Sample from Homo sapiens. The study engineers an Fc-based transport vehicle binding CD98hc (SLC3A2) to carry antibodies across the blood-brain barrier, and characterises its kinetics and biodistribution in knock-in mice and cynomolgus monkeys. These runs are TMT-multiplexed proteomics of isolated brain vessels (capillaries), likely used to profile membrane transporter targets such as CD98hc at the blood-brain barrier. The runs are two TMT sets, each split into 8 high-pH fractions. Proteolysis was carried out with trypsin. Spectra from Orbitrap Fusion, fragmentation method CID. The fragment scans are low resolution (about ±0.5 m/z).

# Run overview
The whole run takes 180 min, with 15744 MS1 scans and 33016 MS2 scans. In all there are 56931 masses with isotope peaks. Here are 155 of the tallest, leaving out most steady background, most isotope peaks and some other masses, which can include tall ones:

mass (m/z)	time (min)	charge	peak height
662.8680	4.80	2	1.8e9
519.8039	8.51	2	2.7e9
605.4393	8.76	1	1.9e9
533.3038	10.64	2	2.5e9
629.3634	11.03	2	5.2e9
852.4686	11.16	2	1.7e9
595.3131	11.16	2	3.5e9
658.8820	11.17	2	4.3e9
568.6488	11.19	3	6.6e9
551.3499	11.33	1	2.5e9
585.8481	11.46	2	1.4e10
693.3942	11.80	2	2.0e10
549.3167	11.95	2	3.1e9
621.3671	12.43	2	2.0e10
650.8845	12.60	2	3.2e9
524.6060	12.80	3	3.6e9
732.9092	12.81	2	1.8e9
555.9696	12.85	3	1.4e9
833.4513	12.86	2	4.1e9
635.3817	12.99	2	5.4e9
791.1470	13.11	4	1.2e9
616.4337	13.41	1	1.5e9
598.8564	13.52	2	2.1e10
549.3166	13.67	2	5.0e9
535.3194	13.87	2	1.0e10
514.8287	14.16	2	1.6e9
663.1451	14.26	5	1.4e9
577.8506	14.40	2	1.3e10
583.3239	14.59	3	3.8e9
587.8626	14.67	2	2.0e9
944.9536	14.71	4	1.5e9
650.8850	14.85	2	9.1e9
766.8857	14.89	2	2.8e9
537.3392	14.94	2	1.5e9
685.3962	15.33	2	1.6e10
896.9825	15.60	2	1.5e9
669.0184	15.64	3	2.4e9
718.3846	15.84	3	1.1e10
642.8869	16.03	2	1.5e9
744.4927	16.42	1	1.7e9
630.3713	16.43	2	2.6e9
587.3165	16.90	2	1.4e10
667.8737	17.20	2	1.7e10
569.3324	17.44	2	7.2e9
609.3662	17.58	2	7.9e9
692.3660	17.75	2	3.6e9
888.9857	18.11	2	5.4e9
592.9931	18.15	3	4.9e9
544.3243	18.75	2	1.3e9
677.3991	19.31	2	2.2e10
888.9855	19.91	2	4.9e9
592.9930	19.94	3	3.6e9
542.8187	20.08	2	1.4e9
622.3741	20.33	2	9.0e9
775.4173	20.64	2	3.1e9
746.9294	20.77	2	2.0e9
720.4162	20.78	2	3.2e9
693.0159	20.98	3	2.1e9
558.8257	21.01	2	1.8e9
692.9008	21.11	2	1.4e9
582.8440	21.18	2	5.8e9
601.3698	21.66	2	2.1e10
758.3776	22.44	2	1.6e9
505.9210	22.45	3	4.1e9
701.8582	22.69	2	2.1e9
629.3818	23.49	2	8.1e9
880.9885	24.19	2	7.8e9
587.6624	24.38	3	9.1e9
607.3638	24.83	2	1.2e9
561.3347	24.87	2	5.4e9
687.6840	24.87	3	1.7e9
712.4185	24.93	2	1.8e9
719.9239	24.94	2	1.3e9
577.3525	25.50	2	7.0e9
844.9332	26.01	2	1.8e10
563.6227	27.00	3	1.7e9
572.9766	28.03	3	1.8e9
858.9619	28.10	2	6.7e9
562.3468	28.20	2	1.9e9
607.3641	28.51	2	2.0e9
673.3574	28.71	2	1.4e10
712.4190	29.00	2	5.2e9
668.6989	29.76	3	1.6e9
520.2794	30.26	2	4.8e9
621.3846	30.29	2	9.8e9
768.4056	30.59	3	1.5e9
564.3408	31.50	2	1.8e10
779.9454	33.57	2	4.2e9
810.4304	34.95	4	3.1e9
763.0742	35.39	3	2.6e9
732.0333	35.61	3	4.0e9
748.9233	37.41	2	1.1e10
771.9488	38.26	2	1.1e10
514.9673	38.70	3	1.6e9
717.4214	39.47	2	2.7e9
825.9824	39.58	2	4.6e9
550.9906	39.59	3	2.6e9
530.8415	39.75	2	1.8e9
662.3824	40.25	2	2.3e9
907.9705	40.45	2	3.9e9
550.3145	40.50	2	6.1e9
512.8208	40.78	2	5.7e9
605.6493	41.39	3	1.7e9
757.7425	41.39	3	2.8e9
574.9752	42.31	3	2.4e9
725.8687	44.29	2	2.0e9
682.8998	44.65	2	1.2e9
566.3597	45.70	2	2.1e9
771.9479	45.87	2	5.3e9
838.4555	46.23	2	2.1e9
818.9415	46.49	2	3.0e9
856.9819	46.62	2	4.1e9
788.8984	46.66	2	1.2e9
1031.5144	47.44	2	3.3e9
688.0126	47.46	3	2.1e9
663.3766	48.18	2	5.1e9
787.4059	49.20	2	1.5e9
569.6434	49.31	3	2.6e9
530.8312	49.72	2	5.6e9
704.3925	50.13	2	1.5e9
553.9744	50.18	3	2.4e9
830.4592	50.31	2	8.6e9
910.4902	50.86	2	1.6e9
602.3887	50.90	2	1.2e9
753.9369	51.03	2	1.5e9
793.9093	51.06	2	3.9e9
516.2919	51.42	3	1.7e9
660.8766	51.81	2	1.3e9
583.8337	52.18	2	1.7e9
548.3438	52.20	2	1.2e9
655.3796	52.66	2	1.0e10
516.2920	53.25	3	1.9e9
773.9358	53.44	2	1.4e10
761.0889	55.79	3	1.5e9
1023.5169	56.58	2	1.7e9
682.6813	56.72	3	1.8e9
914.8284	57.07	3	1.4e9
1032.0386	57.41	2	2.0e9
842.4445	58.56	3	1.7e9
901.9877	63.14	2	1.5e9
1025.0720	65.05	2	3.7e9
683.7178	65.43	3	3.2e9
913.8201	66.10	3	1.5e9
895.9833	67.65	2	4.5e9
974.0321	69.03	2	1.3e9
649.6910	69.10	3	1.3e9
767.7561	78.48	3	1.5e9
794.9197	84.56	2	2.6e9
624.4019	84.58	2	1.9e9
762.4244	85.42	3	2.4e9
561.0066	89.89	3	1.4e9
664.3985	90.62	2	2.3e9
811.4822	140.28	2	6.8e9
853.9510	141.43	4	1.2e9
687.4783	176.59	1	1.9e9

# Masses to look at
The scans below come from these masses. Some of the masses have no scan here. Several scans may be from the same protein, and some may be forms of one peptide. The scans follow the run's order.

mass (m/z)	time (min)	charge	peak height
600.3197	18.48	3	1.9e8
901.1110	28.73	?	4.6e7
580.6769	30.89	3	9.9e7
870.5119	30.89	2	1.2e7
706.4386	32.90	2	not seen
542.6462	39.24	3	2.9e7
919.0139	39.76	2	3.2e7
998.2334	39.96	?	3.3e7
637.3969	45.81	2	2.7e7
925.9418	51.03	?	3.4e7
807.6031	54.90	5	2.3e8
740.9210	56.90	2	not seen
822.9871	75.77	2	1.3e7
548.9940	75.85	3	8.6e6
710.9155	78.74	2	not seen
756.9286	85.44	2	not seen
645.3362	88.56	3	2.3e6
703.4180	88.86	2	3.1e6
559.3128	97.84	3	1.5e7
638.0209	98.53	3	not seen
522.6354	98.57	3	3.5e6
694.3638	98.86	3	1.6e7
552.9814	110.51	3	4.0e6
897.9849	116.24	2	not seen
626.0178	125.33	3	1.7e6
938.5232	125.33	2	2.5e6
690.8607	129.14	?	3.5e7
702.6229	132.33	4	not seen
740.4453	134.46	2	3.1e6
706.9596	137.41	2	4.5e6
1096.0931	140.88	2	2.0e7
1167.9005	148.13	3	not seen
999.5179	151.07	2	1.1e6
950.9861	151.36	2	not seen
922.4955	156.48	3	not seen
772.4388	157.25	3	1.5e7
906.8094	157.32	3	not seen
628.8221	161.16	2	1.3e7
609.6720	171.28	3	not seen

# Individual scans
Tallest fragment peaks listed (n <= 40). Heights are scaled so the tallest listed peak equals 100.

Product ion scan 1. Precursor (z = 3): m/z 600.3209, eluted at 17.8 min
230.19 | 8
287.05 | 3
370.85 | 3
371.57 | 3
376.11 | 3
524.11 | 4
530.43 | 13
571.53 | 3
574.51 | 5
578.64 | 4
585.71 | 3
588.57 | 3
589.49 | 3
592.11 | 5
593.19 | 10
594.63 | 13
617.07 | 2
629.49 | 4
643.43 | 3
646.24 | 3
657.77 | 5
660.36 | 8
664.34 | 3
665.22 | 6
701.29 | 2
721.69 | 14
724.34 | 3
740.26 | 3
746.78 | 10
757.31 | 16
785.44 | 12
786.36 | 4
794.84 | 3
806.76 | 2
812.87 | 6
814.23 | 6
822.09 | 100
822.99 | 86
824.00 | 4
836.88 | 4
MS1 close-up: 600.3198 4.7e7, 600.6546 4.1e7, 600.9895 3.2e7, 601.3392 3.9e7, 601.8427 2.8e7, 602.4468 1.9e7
Putative IDs: no peptide assigned

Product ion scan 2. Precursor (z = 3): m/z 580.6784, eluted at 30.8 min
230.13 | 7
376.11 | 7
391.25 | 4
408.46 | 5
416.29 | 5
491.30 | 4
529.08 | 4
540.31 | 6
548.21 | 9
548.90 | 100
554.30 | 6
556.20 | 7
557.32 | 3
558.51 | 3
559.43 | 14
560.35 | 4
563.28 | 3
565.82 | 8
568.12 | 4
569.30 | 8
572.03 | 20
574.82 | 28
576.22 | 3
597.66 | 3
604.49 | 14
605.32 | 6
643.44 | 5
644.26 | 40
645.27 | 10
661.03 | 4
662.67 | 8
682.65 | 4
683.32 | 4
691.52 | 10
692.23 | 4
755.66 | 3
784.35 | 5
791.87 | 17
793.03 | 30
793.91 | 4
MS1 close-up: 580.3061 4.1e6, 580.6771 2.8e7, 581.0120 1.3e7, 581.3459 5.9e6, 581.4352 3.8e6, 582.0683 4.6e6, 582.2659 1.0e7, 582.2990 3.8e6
Putative IDs: {"[TMT6plex]-ELGDHVTNLRK[TMT6plex]": "99%"}
Source protein: Ferritin heavy chain (FTH1, P02794)
Fragment annotation: 376.11 -> y1, 391.25 -> b5++, 491.30 -> b7++, 529.08 -> b3, 548.21 -> b8++, 548.90 -> y7++, 574.82 -> parent-H2O+++, 604.49 -> b9++, 644.26 -> b4, 691.52 -> y10++

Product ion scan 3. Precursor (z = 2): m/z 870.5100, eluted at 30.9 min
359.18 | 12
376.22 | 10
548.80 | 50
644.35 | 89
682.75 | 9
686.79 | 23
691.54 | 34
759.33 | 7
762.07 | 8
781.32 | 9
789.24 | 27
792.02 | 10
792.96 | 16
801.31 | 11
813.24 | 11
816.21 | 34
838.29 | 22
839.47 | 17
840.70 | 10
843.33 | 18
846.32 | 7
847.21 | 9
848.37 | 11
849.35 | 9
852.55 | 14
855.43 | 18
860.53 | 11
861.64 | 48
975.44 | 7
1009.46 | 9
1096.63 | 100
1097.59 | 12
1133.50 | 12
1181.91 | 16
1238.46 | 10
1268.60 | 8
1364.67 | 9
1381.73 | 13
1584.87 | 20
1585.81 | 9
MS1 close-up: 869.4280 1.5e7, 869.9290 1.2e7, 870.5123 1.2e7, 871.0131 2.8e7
Same neutral mass as scan 2, at another charge and at about the same time. Shared peaks include that scan's b4, y1, y7++ and y10++.
Putative IDs: {"[TMT6plex]-ELGDHVTNLRK[TMT6plex]": "99%"}
Source protein: Ferritin heavy chain (FTH1, P02794)
Fragment annotation: 359.18 -> b1, 376.22 -> y1, 548.80 -> y7++, 644.35 -> b4, 691.54 -> y10++, 759.33 -> y4, 781.32 -> b5, 860.53 -> y5, 861.64 -> parent-H2O++, 1096.63 -> y7, 1097.59 -> y7 isotope, 1268.60 -> y9, 1364.67 -> b10, 1381.73 -> y10

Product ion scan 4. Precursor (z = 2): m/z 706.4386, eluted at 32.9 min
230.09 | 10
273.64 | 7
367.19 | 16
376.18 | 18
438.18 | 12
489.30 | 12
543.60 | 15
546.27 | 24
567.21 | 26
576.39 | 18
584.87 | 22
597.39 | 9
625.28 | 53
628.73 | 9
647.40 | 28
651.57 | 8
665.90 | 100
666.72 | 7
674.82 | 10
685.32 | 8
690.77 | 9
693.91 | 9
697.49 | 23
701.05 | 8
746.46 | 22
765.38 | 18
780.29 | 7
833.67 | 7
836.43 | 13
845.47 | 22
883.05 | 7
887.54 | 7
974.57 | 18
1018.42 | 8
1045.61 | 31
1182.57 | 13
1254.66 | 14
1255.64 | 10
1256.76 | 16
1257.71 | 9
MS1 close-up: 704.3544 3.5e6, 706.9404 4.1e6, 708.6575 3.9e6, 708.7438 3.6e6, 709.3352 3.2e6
Putative IDs: {"[TMT6plex]-HAEVVASIK[TMT6plex]": "99%"}
Source protein: Na(+)/H(+) exchange regulatory cofactor NHE-RF2 (NHERF2, Q15599)
Fragment annotation: 367.19 -> b1, 376.18 -> y1, 438.18 -> b2, 489.30 -> y2, 567.21 -> b3, 576.39 -> y3, 647.40 -> y4, 697.49 -> parent-H2O++, 746.46 -> y5, 765.38 -> b5, 836.43 -> b6, 845.47 -> y6, 974.57 -> y7, 1018.42 -> b8-H2O, 1045.61 -> y8

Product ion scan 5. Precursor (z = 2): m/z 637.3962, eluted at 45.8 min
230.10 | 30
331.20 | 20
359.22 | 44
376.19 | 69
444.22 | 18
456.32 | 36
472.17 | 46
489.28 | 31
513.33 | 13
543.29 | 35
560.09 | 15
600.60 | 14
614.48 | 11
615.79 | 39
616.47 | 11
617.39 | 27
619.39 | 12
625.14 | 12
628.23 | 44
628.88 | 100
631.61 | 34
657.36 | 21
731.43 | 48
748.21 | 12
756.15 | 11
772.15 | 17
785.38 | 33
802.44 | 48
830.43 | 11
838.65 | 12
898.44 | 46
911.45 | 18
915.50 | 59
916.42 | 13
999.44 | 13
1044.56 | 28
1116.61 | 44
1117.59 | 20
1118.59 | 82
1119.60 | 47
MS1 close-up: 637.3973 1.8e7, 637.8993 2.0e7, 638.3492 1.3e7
Putative IDs: {"[TMT6plex]-ELANQLK[TMT6plex]": "99%"}
Source protein: Urea transporter 1 (SLC14A1, Q13336)
Fragment annotation: 331.20 -> a1, 359.22 -> b1, 376.19 -> y1, 444.22 -> a2, 472.17 -> b2, 489.28 -> y2, 543.29 -> b3, 617.39 -> y3, 628.23 -> parent-H2O++, 657.36 -> b4, 731.43 -> y4, 785.38 -> b5, 802.44 -> y5, 898.44 -> b6, 915.50 -> y6, 916.42 -> y6 isotope

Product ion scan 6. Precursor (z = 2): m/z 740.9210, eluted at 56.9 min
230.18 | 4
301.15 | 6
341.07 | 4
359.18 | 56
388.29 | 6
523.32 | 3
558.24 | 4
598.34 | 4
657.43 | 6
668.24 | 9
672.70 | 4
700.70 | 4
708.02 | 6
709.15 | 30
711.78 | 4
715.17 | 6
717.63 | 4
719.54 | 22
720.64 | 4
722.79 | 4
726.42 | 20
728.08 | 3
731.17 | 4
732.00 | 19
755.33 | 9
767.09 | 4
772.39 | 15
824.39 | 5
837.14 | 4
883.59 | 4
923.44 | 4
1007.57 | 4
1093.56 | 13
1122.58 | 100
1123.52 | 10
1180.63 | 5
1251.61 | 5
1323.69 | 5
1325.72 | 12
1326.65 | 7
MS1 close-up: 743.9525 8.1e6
Putative IDs: {"[TMT6plex]-ASPIQPALDPSR": "99%"}
Source protein: Sphingosine 1-phosphate receptor 3 (S1PR3, Q99500)
Fragment annotation: 301.15 -> b1, 341.07 -> y3-H2O, 359.18 -> y3, 388.29 -> b2, 598.34 -> b4, 726.42 -> b5, 732.00 -> parent-H2O++, 755.33 -> y7, 1007.57 -> b8, 1093.56 -> y10, 1122.58 -> b9, 1123.52 -> b9 isotope, 1180.63 -> y11

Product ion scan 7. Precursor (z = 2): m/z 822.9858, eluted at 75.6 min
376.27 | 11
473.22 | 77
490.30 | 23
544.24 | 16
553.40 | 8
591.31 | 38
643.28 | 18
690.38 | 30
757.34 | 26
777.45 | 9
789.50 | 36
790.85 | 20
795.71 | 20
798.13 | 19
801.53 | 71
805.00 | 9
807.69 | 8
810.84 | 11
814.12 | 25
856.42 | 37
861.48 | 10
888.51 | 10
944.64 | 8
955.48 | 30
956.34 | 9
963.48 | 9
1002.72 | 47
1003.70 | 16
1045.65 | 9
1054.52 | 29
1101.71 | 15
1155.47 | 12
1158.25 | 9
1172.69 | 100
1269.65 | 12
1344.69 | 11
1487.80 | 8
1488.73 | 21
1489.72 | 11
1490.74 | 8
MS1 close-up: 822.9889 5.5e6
Putative IDs: {"[TMT6plex]-AGDAVNVVVTGGK[TMT6plex]": "99%"}
Source protein: EMILIN-2 (EMILIN2, Q9BXX0)
Fragment annotation: 376.27 -> y1, 473.22 -> b3, 490.30 -> y3, 544.24 -> b4, 591.31 -> y4, 643.28 -> b5, 690.38 -> y5, 757.34 -> b6, 789.50 -> y6, 814.12 -> parent-H2O++, 856.42 -> b7, 888.51 -> y7, 955.48 -> b8, 956.34 -> b8 isotope, 1002.72 -> y8, 1003.70 -> y8 isotope, 1054.52 -> b9, 1101.71 -> y9, 1155.47 -> b10, 1172.69 -> y10, 1269.65 -> b12, 1344.69 -> y12

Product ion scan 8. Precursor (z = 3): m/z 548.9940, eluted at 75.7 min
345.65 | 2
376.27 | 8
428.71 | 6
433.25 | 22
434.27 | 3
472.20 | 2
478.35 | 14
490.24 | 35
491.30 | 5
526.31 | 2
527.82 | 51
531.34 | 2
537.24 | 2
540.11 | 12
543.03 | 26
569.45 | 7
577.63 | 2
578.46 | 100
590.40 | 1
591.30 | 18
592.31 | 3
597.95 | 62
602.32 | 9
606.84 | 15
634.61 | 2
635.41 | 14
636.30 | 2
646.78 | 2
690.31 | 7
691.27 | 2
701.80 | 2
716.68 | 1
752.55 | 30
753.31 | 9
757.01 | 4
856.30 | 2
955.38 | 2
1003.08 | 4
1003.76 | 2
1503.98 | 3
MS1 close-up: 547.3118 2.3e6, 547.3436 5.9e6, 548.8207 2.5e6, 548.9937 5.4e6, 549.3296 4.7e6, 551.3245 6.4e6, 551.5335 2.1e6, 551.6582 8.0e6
The same neutral mass as scan 7, in a different charge state and at about the same time. Shared peaks include scan 7's b7, b8, y1, y3, y4 and y5.
Putative IDs: {"[TMT6plex]-AGDAVNVVVTGGK[TMT6plex]": "99%"}
Source protein: EMILIN-2 (EMILIN2, Q9BXX0)
Fragment annotation: 345.65 -> y5++, 376.27 -> y1, 428.71 -> b7++, 433.25 -> y2, 434.27 -> y2 isotope, 472.20 -> y3-H2O, 478.35 -> b8++, 490.24 -> y3, 491.30 -> y3 isotope, 527.82 -> b9++, 569.45 -> b10-H2O++, 578.46 -> b10++, 591.30 -> y4, 592.31 -> y4 isotope, 597.95 -> b11-H2O++, 606.84 -> b11++, 635.41 -> b12++ or y11-H2O++, 690.31 -> y5, 691.27 -> y5 isotope, 856.30 -> b7, 955.38 -> b8

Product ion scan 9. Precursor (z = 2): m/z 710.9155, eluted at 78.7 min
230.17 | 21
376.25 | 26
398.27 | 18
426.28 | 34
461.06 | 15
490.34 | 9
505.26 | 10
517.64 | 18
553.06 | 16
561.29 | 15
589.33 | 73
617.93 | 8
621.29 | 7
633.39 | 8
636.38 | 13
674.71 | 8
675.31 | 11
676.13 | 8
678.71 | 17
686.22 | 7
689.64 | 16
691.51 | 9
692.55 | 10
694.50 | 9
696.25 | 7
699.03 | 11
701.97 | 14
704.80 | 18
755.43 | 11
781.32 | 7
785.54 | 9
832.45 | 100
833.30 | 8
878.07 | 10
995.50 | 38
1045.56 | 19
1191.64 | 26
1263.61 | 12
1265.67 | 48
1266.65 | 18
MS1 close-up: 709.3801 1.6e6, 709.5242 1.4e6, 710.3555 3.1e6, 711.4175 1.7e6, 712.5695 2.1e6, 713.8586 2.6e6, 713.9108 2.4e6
Putative IDs: {"[TMT6plex]-PVYPVMEK[TMT6plex]": "99%"}
Source protein: Sodium- and chloride-dependent GABA transporter 2 (SLC6A13, Q9NSD5)
Fragment annotation: 376.25 -> y1, 398.27 -> a2, 426.28 -> b2, 505.26 -> y2, 561.29 -> a3, 589.33 -> b3, 636.38 -> y3, 686.22 -> b4, 701.97 -> parent-H2O++, 785.54 -> b5, 832.45 -> y5, 833.30 -> y5 isotope, 995.50 -> y6, 1045.56 -> b7

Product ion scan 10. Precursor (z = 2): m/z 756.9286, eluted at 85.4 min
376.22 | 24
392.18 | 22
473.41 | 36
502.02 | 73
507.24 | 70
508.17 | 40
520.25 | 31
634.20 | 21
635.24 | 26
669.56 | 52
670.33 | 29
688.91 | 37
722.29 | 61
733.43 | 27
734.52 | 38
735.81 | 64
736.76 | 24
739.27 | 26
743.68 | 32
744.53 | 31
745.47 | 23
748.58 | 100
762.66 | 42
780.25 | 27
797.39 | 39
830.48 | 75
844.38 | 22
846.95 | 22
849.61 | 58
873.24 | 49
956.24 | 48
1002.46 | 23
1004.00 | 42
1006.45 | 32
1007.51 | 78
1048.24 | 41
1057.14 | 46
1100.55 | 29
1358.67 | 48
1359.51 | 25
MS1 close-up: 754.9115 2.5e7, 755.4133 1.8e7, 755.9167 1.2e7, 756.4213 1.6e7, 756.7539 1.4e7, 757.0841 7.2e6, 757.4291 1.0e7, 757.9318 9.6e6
Putative IDs: {"[TMT6plex]-ALGYVTGDMK[TMT6plex]": "50%"}
Source protein: Urea transporter 1 (SLC14A1, Q13336), if the peptide is right
Fragment annotation: 376.22 -> y1, 507.24 -> y2, 634.20 -> b4, 733.43 -> b5, 780.25 -> y5, 1006.45 -> b8

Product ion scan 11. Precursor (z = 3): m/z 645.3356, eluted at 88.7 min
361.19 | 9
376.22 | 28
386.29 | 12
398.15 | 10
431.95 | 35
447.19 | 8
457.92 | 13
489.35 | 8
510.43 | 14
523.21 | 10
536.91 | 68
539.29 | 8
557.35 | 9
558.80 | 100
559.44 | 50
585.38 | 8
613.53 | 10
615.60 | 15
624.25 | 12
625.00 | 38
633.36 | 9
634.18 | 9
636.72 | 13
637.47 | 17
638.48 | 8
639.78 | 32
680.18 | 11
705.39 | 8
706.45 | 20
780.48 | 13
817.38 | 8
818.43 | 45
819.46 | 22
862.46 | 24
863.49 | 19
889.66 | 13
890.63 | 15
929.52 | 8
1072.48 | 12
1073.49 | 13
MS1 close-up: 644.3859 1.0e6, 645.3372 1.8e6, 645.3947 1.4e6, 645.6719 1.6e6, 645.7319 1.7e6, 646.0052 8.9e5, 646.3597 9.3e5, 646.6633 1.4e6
Putative IDs: {"[TMT6plex]-EAGHFWDPQNFK[TMT6plex]": "99%"}
Source protein: Rho guanine nucleotide exchange factor 17 (ARHGEF17, Q96PE2)
Fragment annotation: 376.22 -> y1, 386.29 -> b5++, 431.95 -> y5++, 489.35 -> y6++, 523.21 -> y2, 536.91 -> b7++, 585.38 -> b8++, 624.25 -> b4, 637.47 -> y3, 638.48 -> y3 isotope, 706.45 -> b10++, 862.46 -> y5, 929.52 -> a6, 1072.48 -> b7

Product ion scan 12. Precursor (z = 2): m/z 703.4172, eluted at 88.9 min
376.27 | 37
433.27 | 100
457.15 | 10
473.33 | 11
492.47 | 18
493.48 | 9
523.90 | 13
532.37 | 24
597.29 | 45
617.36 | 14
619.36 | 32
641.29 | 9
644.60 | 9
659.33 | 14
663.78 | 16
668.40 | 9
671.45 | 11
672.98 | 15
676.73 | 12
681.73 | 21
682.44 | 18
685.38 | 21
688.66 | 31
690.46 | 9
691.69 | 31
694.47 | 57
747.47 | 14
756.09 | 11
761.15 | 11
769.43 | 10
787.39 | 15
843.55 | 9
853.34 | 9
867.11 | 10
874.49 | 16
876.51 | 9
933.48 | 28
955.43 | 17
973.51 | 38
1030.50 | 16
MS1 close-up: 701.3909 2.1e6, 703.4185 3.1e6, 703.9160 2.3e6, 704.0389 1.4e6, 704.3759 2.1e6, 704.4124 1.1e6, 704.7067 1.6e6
Putative IDs: {"LVFLGEQSVGK[TMT6plex]": "99%"}
Source protein: Ras-related protein Rab-6B (RAB6B, Q9NRW1) (or a close relative)
Fragment annotation: 376.27 -> y1, 433.27 -> y2, 473.33 -> b4, 523.90 -> y8++, 532.37 -> y3, 597.29 -> y9++, 619.36 -> y4, 641.29 -> b6-H2O, 659.33 -> b6, 694.47 -> parent-H2O++, 747.47 -> y5, 769.43 -> b7-H2O, 787.39 -> b7, 874.49 -> b8, 876.51 -> y6, 933.48 -> y7, 955.43 -> b9-H2O, 973.51 -> b9, 1030.50 -> b10

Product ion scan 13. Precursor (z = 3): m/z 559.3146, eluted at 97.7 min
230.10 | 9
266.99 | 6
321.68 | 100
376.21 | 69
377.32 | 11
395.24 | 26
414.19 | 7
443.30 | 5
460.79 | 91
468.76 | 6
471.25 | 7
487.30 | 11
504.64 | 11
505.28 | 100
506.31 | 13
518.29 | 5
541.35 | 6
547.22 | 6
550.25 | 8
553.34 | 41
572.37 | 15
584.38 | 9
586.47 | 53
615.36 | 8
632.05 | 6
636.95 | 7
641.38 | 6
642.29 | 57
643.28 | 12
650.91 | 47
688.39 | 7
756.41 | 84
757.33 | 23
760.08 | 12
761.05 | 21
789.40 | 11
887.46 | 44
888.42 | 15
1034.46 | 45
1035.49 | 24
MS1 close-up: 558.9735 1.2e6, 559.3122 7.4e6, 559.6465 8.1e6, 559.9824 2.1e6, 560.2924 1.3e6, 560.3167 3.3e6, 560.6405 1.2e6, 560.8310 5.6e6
Putative IDs: {"[TMT6plex]-AIGIGDMFHEK[TMT6plex]": "99%"}
Source protein: Collagen alpha-2(VI) chain (COL6A2, P12110)
Fragment annotation: 321.68 -> b5++ or y3++, 376.21 -> y1, 377.32 -> y1 isotope, 395.24 -> y4++, 414.19 -> b2, 443.30 -> a3, 460.79 -> y5++, 471.25 -> b3, 487.30 -> y2-H2O, 505.28 -> y2, 506.31 -> y2 isotope, 547.22 -> y7++, 553.34 -> parent-H2O+++, 584.38 -> b4, 586.47 -> b9++, 632.05 -> y9++, 641.38 -> b5, 642.29 -> y3, 643.28 -> y3 isotope, 650.91 -> b10++, 688.39 -> y10++, 756.41 -> b6, 757.33 -> b6 isotope, 789.40 -> y4, 887.46 -> b7, 888.42 -> b7 isotope, 1034.46 -> b8

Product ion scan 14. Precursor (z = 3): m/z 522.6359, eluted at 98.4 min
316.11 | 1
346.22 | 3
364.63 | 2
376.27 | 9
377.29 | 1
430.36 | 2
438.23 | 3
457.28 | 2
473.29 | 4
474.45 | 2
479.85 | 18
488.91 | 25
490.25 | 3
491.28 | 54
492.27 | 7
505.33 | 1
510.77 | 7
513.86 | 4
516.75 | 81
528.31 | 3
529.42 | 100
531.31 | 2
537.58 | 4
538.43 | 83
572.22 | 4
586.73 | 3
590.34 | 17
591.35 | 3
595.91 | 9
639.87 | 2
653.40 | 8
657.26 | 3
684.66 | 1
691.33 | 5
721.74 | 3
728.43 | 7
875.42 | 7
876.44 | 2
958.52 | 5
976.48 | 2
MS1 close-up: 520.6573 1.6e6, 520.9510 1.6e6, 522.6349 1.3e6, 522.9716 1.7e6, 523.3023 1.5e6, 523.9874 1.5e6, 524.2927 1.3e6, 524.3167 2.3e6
Putative IDs: {"[TMT6plex]-ANLEAFTVDK[TMT6plex]": "99%"}
Source protein: Kinesin-1 heavy chain (KIF5B, P33176)
Fragment annotation: 346.22 -> y4++, 376.27 -> y1, 377.29 -> y1 isotope, 438.23 -> b6++, 473.29 -> y2-H2O, 474.45 -> y2-H2O isotope, 479.85 -> b7-H2O++, 488.91 -> b7++, 491.28 -> y2, 492.27 -> y2 isotope, 510.77 -> y7-H2O++, 516.75 -> parent-H2O+++, 528.31 -> b3, 529.42 -> b8-H2O++, 538.43 -> b8++, 590.34 -> y3, 591.35 -> y3 isotope, 595.91 -> b9++, 657.26 -> b4, 691.33 -> y4, 728.43 -> b5, 875.42 -> b6, 876.44 -> b6 isotope, 958.52 -> b7-H2O, 976.48 -> b7

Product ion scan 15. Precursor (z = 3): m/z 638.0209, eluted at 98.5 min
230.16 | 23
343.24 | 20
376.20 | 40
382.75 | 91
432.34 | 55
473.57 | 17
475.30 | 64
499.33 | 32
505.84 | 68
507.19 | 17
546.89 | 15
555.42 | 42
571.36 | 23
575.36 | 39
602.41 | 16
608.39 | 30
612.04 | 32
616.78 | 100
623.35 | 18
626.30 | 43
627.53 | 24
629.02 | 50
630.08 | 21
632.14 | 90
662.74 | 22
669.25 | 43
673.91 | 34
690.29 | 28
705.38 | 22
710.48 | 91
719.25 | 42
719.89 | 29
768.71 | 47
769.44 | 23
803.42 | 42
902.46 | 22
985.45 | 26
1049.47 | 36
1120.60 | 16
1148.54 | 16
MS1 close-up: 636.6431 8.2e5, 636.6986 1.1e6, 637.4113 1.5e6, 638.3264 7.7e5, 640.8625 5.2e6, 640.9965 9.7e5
Putative IDs: {"[TMT6plex]-GVLHQVM[Oxidation]VLDSEALR": "99%"}
Source protein: DnaJ homolog subfamily C member 11 (DNAJC11, Q9NVH1)
Fragment annotation: 382.75 -> b5++, 432.34 -> b6++, 499.33 -> b3, 505.84 -> b7++, 555.42 -> b8++, 575.36 -> y5, 612.04 -> b9++, 632.14 -> parent-H2O+++, 669.25 -> b10++, 690.29 -> y6, 803.42 -> y7, 902.46 -> y8, 1049.47 -> y9, 1148.54 -> y10

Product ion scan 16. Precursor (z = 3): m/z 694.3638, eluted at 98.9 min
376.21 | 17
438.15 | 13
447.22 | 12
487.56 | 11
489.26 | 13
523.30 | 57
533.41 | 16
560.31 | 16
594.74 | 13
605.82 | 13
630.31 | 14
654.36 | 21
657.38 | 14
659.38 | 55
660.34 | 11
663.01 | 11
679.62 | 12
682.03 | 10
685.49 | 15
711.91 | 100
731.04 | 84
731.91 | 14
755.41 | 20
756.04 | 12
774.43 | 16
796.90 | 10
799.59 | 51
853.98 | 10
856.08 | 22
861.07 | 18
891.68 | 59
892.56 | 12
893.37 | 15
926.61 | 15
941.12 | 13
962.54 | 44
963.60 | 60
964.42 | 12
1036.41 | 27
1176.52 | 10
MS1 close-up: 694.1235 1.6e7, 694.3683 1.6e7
Putative IDs: {"[TMT6plex]-MSYYFDRDDVALK[TMT6plex]": "99%"}
Source protein: Ferritin heavy chain (FTH1, P02794)
Fragment annotation: 376.21 -> y1, 489.26 -> y2, 523.30 -> y7++, 560.31 -> y3, 654.36 -> b8++ or y9++, 659.38 -> y4, 660.34 -> y4 isotope, 711.91 -> b9++, 774.43 -> y5, 796.90 -> b11++, 861.07 -> y12++, 893.37 -> a5, 1036.41 -> b6

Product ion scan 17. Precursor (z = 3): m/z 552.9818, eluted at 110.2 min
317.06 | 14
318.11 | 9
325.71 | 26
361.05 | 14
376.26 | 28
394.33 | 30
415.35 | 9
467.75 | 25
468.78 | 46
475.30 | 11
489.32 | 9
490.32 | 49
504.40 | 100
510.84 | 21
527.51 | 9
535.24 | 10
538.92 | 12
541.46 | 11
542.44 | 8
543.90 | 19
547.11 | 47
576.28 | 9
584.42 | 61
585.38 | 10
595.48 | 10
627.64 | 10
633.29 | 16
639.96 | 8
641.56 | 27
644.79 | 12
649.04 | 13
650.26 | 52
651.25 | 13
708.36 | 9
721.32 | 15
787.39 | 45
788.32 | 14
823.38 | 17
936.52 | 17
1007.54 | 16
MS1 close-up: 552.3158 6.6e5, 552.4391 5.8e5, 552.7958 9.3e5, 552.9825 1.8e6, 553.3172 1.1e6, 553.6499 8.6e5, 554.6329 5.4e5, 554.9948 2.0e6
Putative IDs: {"DRLPLLDIAC[Carbamidomethyl]NK[TMT6plex]": "99%"}
Source protein: Phytanoyl-CoA hydroxylase-interacting protein (PHYHIP, Q92561)
Fragment annotation: 325.71 -> y3++, 376.26 -> y1, 468.78 -> b8++, 475.30 -> y6++, 490.32 -> y2, 504.40 -> b9++, 547.11 -> parent-H2O+++, 584.42 -> b10++, 633.29 -> y3-NH3, 641.56 -> b11++, 650.26 -> y3, 651.25 -> y3 isotope, 708.36 -> b6, 721.32 -> y4, 823.38 -> b7, 936.52 -> b8, 1007.54 -> b9

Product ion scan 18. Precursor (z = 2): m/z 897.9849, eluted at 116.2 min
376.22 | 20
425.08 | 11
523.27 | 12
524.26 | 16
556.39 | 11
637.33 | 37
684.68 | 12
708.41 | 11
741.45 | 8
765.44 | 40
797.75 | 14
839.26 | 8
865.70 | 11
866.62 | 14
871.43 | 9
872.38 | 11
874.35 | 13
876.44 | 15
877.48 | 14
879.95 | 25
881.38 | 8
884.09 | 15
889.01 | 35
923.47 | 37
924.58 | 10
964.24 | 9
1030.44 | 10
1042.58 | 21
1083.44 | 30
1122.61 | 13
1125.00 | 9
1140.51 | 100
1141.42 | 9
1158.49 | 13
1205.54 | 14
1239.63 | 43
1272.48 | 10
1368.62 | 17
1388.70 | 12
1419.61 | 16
Putative IDs: {"LSLLEVGC[Carbamidomethyl]GTGANFK[TMT6plex]": "99%"}
Source protein: Thiol S-methyltransferase TMT1A (TMT1A, Q9H8H3)
Fragment annotation: 376.22 -> y1, 523.27 -> y2, 556.39 -> b5, 637.33 -> y3, 708.41 -> y4, 741.45 -> y12++, 765.44 -> y5, 866.62 -> y6, 872.38 -> b8, 889.01 -> parent-H2O++, 923.47 -> y7, 924.58 -> y7 isotope, 1030.44 -> b10, 1083.44 -> y8, 1140.51 -> y9, 1141.42 -> y9 isotope, 1158.49 -> b12, 1239.63 -> y10, 1272.48 -> b13, 1368.62 -> y11, 1419.61 -> b14

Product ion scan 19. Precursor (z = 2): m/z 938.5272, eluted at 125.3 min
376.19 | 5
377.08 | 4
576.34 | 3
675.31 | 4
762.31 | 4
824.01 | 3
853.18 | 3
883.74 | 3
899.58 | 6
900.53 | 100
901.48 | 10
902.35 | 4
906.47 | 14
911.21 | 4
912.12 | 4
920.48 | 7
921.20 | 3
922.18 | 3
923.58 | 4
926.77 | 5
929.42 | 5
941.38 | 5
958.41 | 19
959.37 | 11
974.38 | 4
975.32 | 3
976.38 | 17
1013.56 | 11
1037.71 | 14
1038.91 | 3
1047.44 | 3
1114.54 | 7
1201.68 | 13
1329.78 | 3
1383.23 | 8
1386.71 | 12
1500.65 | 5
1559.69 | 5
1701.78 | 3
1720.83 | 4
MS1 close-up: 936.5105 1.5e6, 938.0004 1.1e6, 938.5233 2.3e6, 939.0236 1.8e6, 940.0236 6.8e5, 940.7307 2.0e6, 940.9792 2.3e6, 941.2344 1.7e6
Putative IDs: {"NDFIGQSTIPLNSLK[TMT6plex]": "99%"}
Source protein: 1-phosphatidylinositol 4,5-bisphosphate phosphodiesterase delta-1 (PLCD1, P51178)
Fragment annotation: 376.19 -> y1, 377.08 -> b3, 576.34 -> y3, 675.31 -> b6, 762.31 -> b7, 824.01 -> y13++, 900.53 -> y6, 901.48 -> y6 isotope, 929.42 -> parent-H2O++, 958.41 -> b9-H2O, 976.38 -> b9, 1013.56 -> y7, 1114.54 -> y8, 1201.68 -> y9, 1329.78 -> y10, 1386.71 -> y11, 1500.65 -> b14

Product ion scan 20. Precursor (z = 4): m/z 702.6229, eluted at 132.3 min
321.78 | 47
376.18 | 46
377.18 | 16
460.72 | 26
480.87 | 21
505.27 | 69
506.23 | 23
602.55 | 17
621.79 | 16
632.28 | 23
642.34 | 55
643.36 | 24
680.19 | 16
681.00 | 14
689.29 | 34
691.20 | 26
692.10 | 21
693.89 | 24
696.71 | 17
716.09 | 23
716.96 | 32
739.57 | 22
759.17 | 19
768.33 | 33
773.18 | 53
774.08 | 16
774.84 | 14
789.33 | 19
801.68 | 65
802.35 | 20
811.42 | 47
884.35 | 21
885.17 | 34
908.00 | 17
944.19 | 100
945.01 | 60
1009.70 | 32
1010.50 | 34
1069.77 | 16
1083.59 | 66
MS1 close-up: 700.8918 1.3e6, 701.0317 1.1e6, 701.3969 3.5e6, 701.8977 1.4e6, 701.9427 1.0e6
Putative IDs: {"[TMT6plex]-ALC[Carbamidomethyl]DRDVTVTAIGIGDMFHEK[TMT6plex] as its M+1 isotope": "90%"}
Source protein: Collagen alpha-2(VI) chain (COL6A2, P12110)
Fragment annotation: 321.78 -> y3++, 376.18 -> y1, 377.18 -> y1 isotope, 460.72 -> y5++, 480.87 -> b6++, 505.27 -> y2, 506.23 -> y2 isotope, 642.34 -> y3, 643.36 -> y3 isotope, 689.29 -> b4, 768.33 -> b19+++, 773.18 -> b12++, 789.33 -> y4, 801.68 -> b13++, 811.42 -> b20+++, 944.19 -> b16++, 1009.70 -> b17++

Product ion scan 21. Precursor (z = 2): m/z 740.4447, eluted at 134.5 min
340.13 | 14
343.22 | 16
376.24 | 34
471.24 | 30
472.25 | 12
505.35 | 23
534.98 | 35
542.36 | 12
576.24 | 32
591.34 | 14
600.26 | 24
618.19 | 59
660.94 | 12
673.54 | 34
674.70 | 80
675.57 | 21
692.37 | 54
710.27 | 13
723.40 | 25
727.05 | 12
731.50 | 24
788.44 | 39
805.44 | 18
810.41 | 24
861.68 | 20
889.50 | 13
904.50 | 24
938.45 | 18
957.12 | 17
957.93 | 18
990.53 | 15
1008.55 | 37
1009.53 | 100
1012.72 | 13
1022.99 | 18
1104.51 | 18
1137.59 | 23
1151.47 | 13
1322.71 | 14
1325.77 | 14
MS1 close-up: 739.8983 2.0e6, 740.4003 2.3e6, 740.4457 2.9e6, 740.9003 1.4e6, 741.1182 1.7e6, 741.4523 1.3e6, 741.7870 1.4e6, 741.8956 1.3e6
Putative IDs: {"[TMT6plex]-LFSDLVAEK[TMT6plex]": "99%"}
Source protein: Collagen alpha-2(VI) chain (COL6A2, P12110)
Fragment annotation: 343.22 -> b1, 376.24 -> y1, 505.35 -> y2, 576.24 -> y3, 692.37 -> b4, 731.50 -> parent-H2O++, 788.44 -> y5, 805.44 -> b5, 904.50 -> b6, 990.53 -> y7, 1104.51 -> b8, 1137.59 -> y8

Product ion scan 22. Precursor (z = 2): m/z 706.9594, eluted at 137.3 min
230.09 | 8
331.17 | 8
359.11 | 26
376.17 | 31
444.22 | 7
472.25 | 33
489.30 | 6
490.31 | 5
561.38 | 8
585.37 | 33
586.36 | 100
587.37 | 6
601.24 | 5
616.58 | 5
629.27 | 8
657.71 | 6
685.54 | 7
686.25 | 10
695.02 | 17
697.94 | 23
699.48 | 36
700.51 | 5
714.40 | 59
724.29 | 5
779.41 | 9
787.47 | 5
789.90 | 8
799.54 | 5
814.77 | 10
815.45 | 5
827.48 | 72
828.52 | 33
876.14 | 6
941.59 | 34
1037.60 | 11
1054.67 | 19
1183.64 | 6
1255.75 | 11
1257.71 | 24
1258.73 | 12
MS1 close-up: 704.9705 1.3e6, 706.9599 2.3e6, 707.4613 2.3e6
Putative IDs: {"[TMT6plex]-EIIELPLK[TMT6plex]": "99%"}
Source protein: ATPase family gene 2 protein homolog A (AFG2A, Q8NB90)
Fragment annotation: 331.17 -> a1, 359.11 -> b1, 376.17 -> y1, 444.22 -> a2, 472.25 -> b2, 489.30 -> y2, 585.37 -> b3, 586.36 -> y3, 587.37 -> y3 isotope, 697.94 -> parent-H2O++, 699.48 -> y4, 700.51 -> y4 isotope, 714.40 -> b4, 799.54 -> a5, 827.48 -> b5, 828.52 -> y5, 941.59 -> y6, 1037.60 -> b7, 1054.67 -> y7

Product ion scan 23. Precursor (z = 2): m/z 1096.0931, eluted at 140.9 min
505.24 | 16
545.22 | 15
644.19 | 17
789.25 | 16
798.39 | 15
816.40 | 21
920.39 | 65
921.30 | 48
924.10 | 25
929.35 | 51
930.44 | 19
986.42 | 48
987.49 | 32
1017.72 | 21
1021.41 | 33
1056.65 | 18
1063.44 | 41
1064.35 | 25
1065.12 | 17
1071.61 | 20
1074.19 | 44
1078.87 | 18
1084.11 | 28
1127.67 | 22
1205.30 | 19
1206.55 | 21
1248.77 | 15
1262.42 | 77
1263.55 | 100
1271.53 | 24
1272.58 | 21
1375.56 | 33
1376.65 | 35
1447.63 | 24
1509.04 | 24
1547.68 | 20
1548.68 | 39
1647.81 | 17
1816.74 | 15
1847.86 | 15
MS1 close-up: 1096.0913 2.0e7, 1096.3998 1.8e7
Against scan 13, this peptide measures about 515.25 Da heavier. Recurring here: scan 13's y2 and y4. Shifted by that mass: that scan's b2 to 929.35 (b7 here), b3 to 986.42 (b8 here), b6 to 1271.53 (b11 here).
Putative IDs: {"[TMT6plex]-DVTVTAIGIGDMFHEK[TMT6plex]": "99%"}
Source protein: Collagen alpha-2(VI) chain (COL6A2, P12110)
Fragment annotation: 505.24 -> y2, 545.22 -> b3, 644.19 -> b4, 789.25 -> y4, 798.39 -> b6-H2O, 816.40 -> b6, 920.39 -> y5, 921.30 -> y5 isotope, 924.10 -> y15++, 929.35 -> b7, 930.44 -> b7 isotope, 986.42 -> b8, 987.49 -> b8 isotope, 1262.42 -> y9, 1271.53 -> b11, 1272.58 -> b11 isotope, 1375.56 -> y10, 1376.65 -> y10 isotope, 1547.68 -> y12

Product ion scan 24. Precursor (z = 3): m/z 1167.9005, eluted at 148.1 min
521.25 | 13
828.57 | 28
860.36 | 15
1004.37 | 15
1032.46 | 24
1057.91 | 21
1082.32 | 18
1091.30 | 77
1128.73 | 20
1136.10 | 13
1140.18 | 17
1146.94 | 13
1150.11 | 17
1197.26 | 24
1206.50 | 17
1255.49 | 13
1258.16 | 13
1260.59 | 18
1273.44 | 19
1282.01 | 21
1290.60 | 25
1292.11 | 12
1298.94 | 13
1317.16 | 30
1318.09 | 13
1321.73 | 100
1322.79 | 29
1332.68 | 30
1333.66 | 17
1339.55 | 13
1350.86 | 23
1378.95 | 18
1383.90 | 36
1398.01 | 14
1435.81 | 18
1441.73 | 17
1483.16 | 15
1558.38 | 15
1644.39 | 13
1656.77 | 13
Putative IDs: {"[TMT6plex]-C[Carbamidomethyl]LELDC[Carbamidomethyl]WDGPNQEPIIYHGYTFTSK[TMT6plex]": "90%"}
Source protein: 1-phosphatidylinositol 4,5-bisphosphate phosphodiesterase delta-1 (PLCD1, P51178)
Fragment annotation: 828.57 -> y12++, 860.36 -> b5, 1032.46 -> y7, 1091.30 -> y17++, 1206.50 -> b7, 1321.73 -> y20++, 1332.68 -> y9, 1333.66 -> y9 isotope, 1435.81 -> y22++

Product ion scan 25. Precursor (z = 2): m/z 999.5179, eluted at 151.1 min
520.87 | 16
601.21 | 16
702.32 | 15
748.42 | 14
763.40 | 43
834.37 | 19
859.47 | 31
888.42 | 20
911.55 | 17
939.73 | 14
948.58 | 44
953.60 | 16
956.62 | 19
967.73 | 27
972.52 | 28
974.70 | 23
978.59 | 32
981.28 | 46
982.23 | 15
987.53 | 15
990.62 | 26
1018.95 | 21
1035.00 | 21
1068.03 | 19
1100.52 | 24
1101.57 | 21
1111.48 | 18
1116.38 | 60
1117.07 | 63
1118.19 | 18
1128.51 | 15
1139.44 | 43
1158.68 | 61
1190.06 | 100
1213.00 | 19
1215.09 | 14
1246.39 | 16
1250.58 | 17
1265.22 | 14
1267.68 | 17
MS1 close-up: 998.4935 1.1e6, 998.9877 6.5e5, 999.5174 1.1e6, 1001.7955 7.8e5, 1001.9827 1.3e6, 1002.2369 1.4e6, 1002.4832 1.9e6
Putative IDs: {"[TMT6plex]-QNEFYLDQVALSWR": "99%"}
Source protein: Collagen alpha-2(VI) chain (COL6A2, P12110)
Fragment annotation: 601.21 -> b3, 748.42 -> b4, 859.47 -> y7, 911.55 -> b5, 974.70 -> y8, 990.62 -> parent-H2O++, 1139.44 -> b7, 1250.58 -> y10 or b8-NH3, 1267.68 -> b8

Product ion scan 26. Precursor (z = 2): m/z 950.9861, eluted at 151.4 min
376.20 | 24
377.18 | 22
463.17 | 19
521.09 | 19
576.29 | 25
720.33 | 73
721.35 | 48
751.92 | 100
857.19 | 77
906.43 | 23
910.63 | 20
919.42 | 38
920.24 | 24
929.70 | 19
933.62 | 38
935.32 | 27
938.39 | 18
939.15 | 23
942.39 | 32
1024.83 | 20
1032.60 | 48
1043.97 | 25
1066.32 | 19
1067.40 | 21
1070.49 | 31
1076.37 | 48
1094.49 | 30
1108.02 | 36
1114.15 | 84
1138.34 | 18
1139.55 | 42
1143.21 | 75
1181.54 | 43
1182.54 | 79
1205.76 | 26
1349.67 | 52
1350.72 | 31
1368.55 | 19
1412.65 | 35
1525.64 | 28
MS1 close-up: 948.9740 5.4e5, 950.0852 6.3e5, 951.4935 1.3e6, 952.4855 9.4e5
Putative IDs: {"[TMT6plex]-FLTC[Carbamidomethyl]SVEDGELVFR": "60%"}
Source protein: Phytanoyl-CoA hydroxylase-interacting protein (PHYHIP, Q92561), if the peptide is right
Fragment annotation: 720.33 -> y6, 919.42 -> b6-H2O, 920.24 -> b6-H2O isotope, 942.39 -> parent-H2O++, 1066.32 -> b7, 1181.54 -> b8, 1349.67 -> b10-H2O, 1350.72 -> b10-H2O isotope

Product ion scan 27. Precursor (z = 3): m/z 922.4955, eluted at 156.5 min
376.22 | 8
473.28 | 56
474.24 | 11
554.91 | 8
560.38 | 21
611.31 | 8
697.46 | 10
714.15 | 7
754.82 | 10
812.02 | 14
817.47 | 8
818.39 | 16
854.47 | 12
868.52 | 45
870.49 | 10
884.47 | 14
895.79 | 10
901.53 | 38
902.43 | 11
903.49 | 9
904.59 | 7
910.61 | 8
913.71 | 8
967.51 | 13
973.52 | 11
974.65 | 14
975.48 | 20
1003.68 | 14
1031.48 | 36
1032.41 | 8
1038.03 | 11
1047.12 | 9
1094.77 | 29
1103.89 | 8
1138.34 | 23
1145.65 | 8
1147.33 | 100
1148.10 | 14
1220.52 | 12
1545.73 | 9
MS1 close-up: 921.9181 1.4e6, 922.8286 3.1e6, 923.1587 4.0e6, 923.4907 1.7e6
Putative IDs: {"[TMT6plex]-AATSEEPTGFSVDSNLLGSLSPK[TMT6plex]": "90%"}
Source protein: Rho guanine nucleotide exchange factor 17 (ARHGEF17, Q96PE2)
Fragment annotation: 376.22 -> y1, 473.28 -> y2 or b3, 560.38 -> y3, 817.47 -> y6, 818.39 -> b6, 974.65 -> y17++, 975.48 -> b17++, 1003.68 -> b18++, 1038.03 -> b19-H2O++, 1047.12 -> b19++, 1094.77 -> b20-H2O++ or y19-H2O++, 1103.89 -> y19++ or b20++, 1138.34 -> b21-H2O++ or y20-H2O++, 1147.33 -> y20++ or b21++, 1220.52 -> b10, 1545.73 -> y13

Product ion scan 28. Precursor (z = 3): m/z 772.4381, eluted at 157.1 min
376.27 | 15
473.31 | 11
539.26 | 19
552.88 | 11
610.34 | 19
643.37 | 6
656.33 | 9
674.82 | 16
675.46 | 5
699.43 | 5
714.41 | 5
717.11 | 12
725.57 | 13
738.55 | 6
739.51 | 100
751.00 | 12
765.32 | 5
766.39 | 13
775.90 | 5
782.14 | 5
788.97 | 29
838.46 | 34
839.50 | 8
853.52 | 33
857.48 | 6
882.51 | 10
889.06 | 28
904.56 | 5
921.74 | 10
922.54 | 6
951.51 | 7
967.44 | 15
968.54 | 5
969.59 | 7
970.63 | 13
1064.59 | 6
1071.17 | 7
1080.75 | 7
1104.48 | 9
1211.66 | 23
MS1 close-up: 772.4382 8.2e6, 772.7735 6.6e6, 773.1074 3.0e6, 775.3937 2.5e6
Putative IDs: {"[TMT6plex]-LQGQLLSIEHEVEAYK[TMT6plex]": "99%"}
Source protein: Dynamin-3 (DNM3, Q9UQ16)
Fragment annotation: 376.27 -> y1, 539.26 -> y2, 552.88 -> y7++, 610.34 -> y3, 656.33 -> b4, 674.82 -> b10++, 717.11 -> y10++, 739.51 -> b11++ or y4, 766.39 -> parent-H2O+++, 788.97 -> b12++, 838.46 -> y5, 839.50 -> y5 isotope, 853.52 -> b13++, 882.51 -> b6, 889.06 -> b14++, 951.51 -> b7-H2O, 967.44 -> y6, 968.54 -> y6 isotope, 969.59 -> b7, 970.63 -> b15++, 1064.59 -> b8-H2O, 1104.48 -> y7, 1211.66 -> b9

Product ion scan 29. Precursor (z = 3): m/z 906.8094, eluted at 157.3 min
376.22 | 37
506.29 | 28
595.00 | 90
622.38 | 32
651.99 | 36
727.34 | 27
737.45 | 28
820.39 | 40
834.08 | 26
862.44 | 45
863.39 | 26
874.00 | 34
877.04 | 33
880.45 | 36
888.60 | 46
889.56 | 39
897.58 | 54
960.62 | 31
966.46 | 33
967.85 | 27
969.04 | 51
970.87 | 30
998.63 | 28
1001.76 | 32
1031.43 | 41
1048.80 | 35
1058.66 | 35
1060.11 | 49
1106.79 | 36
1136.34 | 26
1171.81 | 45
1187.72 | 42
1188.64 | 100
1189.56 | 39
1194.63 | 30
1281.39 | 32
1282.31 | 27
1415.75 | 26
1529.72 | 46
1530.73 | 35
Putative IDs: {"[TMT6plex]-LYPWGIVEVENPGHC[Carbamidomethyl]DFVK[TMT6plex] as its M+1 isotope": "60%", "[TMT6plex]-LYPWGIVEVEN[Deamidated]PGHC[Carbamidomethyl]DFVK[TMT6plex]": "25%"}
A deamidated peptide is hard to tell from a heavier isotope of the unmodified one.
Source protein: Septin-4 (SEPTIN4, O43236)
Fragment annotation (top candidate): 376.22 -> y1, 506.29 -> b2, 595.00 -> y8++, 622.38 -> y3, 651.99 -> y9++, 737.45 -> y4, 897.58 -> y5, 1048.80 -> b16++, 1058.66 -> b7, 1106.79 -> y17++, 1171.81 -> b18++, 1187.72 -> b8, 1188.64 -> y8, 1189.56 -> y8 isotope, 1415.75 -> b10, 1529.72 -> b11

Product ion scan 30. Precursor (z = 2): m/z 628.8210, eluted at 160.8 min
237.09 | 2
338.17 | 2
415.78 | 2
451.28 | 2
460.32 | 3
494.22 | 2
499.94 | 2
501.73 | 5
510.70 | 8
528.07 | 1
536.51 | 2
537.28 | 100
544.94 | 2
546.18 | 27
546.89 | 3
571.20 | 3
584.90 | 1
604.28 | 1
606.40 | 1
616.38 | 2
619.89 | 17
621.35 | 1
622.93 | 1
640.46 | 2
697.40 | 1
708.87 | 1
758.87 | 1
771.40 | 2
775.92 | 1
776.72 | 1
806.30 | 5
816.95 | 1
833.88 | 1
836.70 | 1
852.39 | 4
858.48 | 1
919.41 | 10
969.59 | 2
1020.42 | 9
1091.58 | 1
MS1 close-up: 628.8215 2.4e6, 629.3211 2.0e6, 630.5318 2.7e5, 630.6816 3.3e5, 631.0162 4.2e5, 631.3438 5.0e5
Putative IDs: unidentified

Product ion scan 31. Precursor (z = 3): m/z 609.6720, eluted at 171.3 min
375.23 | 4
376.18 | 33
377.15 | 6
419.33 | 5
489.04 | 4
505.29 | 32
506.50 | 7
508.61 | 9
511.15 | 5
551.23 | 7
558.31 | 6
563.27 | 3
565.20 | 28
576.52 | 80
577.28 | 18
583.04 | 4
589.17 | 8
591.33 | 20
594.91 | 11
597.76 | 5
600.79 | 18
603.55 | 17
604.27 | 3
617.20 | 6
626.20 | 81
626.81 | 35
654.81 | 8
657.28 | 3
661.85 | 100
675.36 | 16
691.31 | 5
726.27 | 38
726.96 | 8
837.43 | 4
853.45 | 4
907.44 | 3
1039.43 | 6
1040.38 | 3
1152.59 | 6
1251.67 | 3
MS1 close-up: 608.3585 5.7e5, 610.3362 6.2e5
Relative to scan 21, the neutral mass is about 347.12 Da heavier. Recurring here: scan 21's y1 and y2. Shifted by that mass: scan 21's b4 to 1039.43 (b7 here), b5 to 1152.59 (b8 here), b6 to 1251.67 (b9 here).
Putative IDs: {"[TMT6plex]-N[Deamidated]MTLFSDLVAEK[TMT6plex]": "90%"}
Source protein: Collagen alpha-2(VI) chain (COL6A2, P12110)
Fragment annotation: 376.18 -> y1, 377.15 -> y1 isotope, 505.29 -> y2, 558.31 -> y3-H2O, 576.52 -> y3 or b8++, 603.55 -> parent-H2O+++, 626.81 -> b9++, 661.85 -> b10++, 675.36 -> y4, 726.27 -> b11++, 837.43 -> b5, 907.44 -> b6-NH3, 1039.43 -> b7, 1040.38 -> b7 isotope, 1152.59 -> b8, 1251.67 -> b9

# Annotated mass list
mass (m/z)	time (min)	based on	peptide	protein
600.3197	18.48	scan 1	unknown	-
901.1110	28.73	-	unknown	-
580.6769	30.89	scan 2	[TMT6plex]-ELGDHVTNLRK[TMT6plex]	FTH1
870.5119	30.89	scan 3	[TMT6plex]-ELGDHVTNLRK[TMT6plex]	FTH1
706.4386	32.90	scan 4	[TMT6plex]-HAEVVASIK[TMT6plex]	NHERF2
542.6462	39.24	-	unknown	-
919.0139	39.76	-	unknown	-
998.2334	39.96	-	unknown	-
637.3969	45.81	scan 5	[TMT6plex]-ELANQLK[TMT6plex]	SLC14A1
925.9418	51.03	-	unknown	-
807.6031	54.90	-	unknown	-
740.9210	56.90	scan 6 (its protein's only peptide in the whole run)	[TMT6plex]-ASPIQPALDPSR	S1PR3 (rests on one peptide)
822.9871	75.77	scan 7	[TMT6plex]-AGDAVNVVVTGGK[TMT6plex]	EMILIN2
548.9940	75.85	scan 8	[TMT6plex]-AGDAVNVVVTGGK[TMT6plex]	EMILIN2
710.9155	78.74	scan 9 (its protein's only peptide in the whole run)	[TMT6plex]-PVYPVMEK[TMT6plex]	SLC6A13 (rests on one peptide)
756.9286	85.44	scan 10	[TMT6plex]-ALGYVTGDMK[TMT6plex] (only a guess)	SLC14A1, if the peptide is right
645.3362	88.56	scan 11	[TMT6plex]-EAGHFWDPQNFK[TMT6plex]	ARHGEF17
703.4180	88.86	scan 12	LVFLGEQSVGK[TMT6plex]	RAB6B (or a close relative)
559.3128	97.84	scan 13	[TMT6plex]-AIGIGDMFHEK[TMT6plex]	COL6A2
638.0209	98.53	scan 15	[TMT6plex]-GVLHQVM[Oxidation]VLDSEALR	DNAJC11
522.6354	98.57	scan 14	[TMT6plex]-ANLEAFTVDK[TMT6plex]	KIF5B
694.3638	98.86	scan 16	[TMT6plex]-MSYYFDRDDVALK[TMT6plex]	FTH1
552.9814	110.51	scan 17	DRLPLLDIAC[Carbamidomethyl]NK[TMT6plex]	PHYHIP
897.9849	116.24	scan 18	LSLLEVGC[Carbamidomethyl]GTGANFK[TMT6plex]	TMT1A
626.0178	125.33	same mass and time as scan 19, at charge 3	NDFIGQSTIPLNSLK[TMT6plex]	PLCD1
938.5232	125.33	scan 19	NDFIGQSTIPLNSLK[TMT6plex]	PLCD1
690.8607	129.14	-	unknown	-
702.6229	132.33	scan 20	[TMT6plex]-ALC[Carbamidomethyl]DRDVTVTAIGIGDMFHEK[TMT6plex] as its M+1 isotope	COL6A2
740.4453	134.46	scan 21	[TMT6plex]-LFSDLVAEK[TMT6plex]	COL6A2
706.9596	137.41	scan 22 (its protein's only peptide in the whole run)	[TMT6plex]-EIIELPLK[TMT6plex]	AFG2A (rests on one peptide)
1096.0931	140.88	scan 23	[TMT6plex]-DVTVTAIGIGDMFHEK[TMT6plex]	COL6A2
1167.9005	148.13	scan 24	[TMT6plex]-C[Carbamidomethyl]LELDC[Carbamidomethyl]WDGPNQEPIIYHGYTFTSK[TMT6plex]	PLCD1
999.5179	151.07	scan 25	[TMT6plex]-QNEFYLDQVALSWR	COL6A2
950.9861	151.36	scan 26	[TMT6plex]-FLTC[Carbamidomethyl]SVEDGELVFR (uncertain)	PHYHIP, if the peptide is right
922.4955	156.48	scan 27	[TMT6plex]-AATSEEPTGFSVDSNLLGSLSPK[TMT6plex]	ARHGEF17
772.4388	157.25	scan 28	[TMT6plex]-LQGQLLSIEHEVEAYK[TMT6plex]	DNM3
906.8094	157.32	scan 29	[TMT6plex]-LYPWGIVEVENPGHC[Carbamidomethyl]DFVK[TMT6plex] as its M+1 isotope (uncertain)	SEPTIN4
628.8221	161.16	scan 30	unknown	-
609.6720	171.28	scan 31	[TMT6plex]-N[Deamidated]MTLFSDLVAEK[TMT6plex]	COL6A2

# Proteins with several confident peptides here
- Scans 2, 3 and 16: 2 peptides of Ferritin heavy chain (FTH1, P02794). These scans cover residues 38-50 and 148-158 of its 183 residues.
- Scans 11 and 27: 2 peptides of Rho guanine nucleotide exchange factor 17 (ARHGEF17, Q96PE2). These scans cover residues 744-766 and 1799-1810 of its 2063 residues.
- Scans 13, 20, 21, 23, 25 and 31: 6 peptides of Collagen alpha-2(VI) chain (COL6A2, P12110). These scans cover residues 82-95, 746-766 and 785-796 of its 1019 residues.
- Scans 19 and 24: 2 peptides of 1-phosphatidylinositol 4,5-bisphosphate phosphodiesterase delta-1 (PLCD1, P51178). These scans cover residues 339-363 and 713-727 of its 756 residues.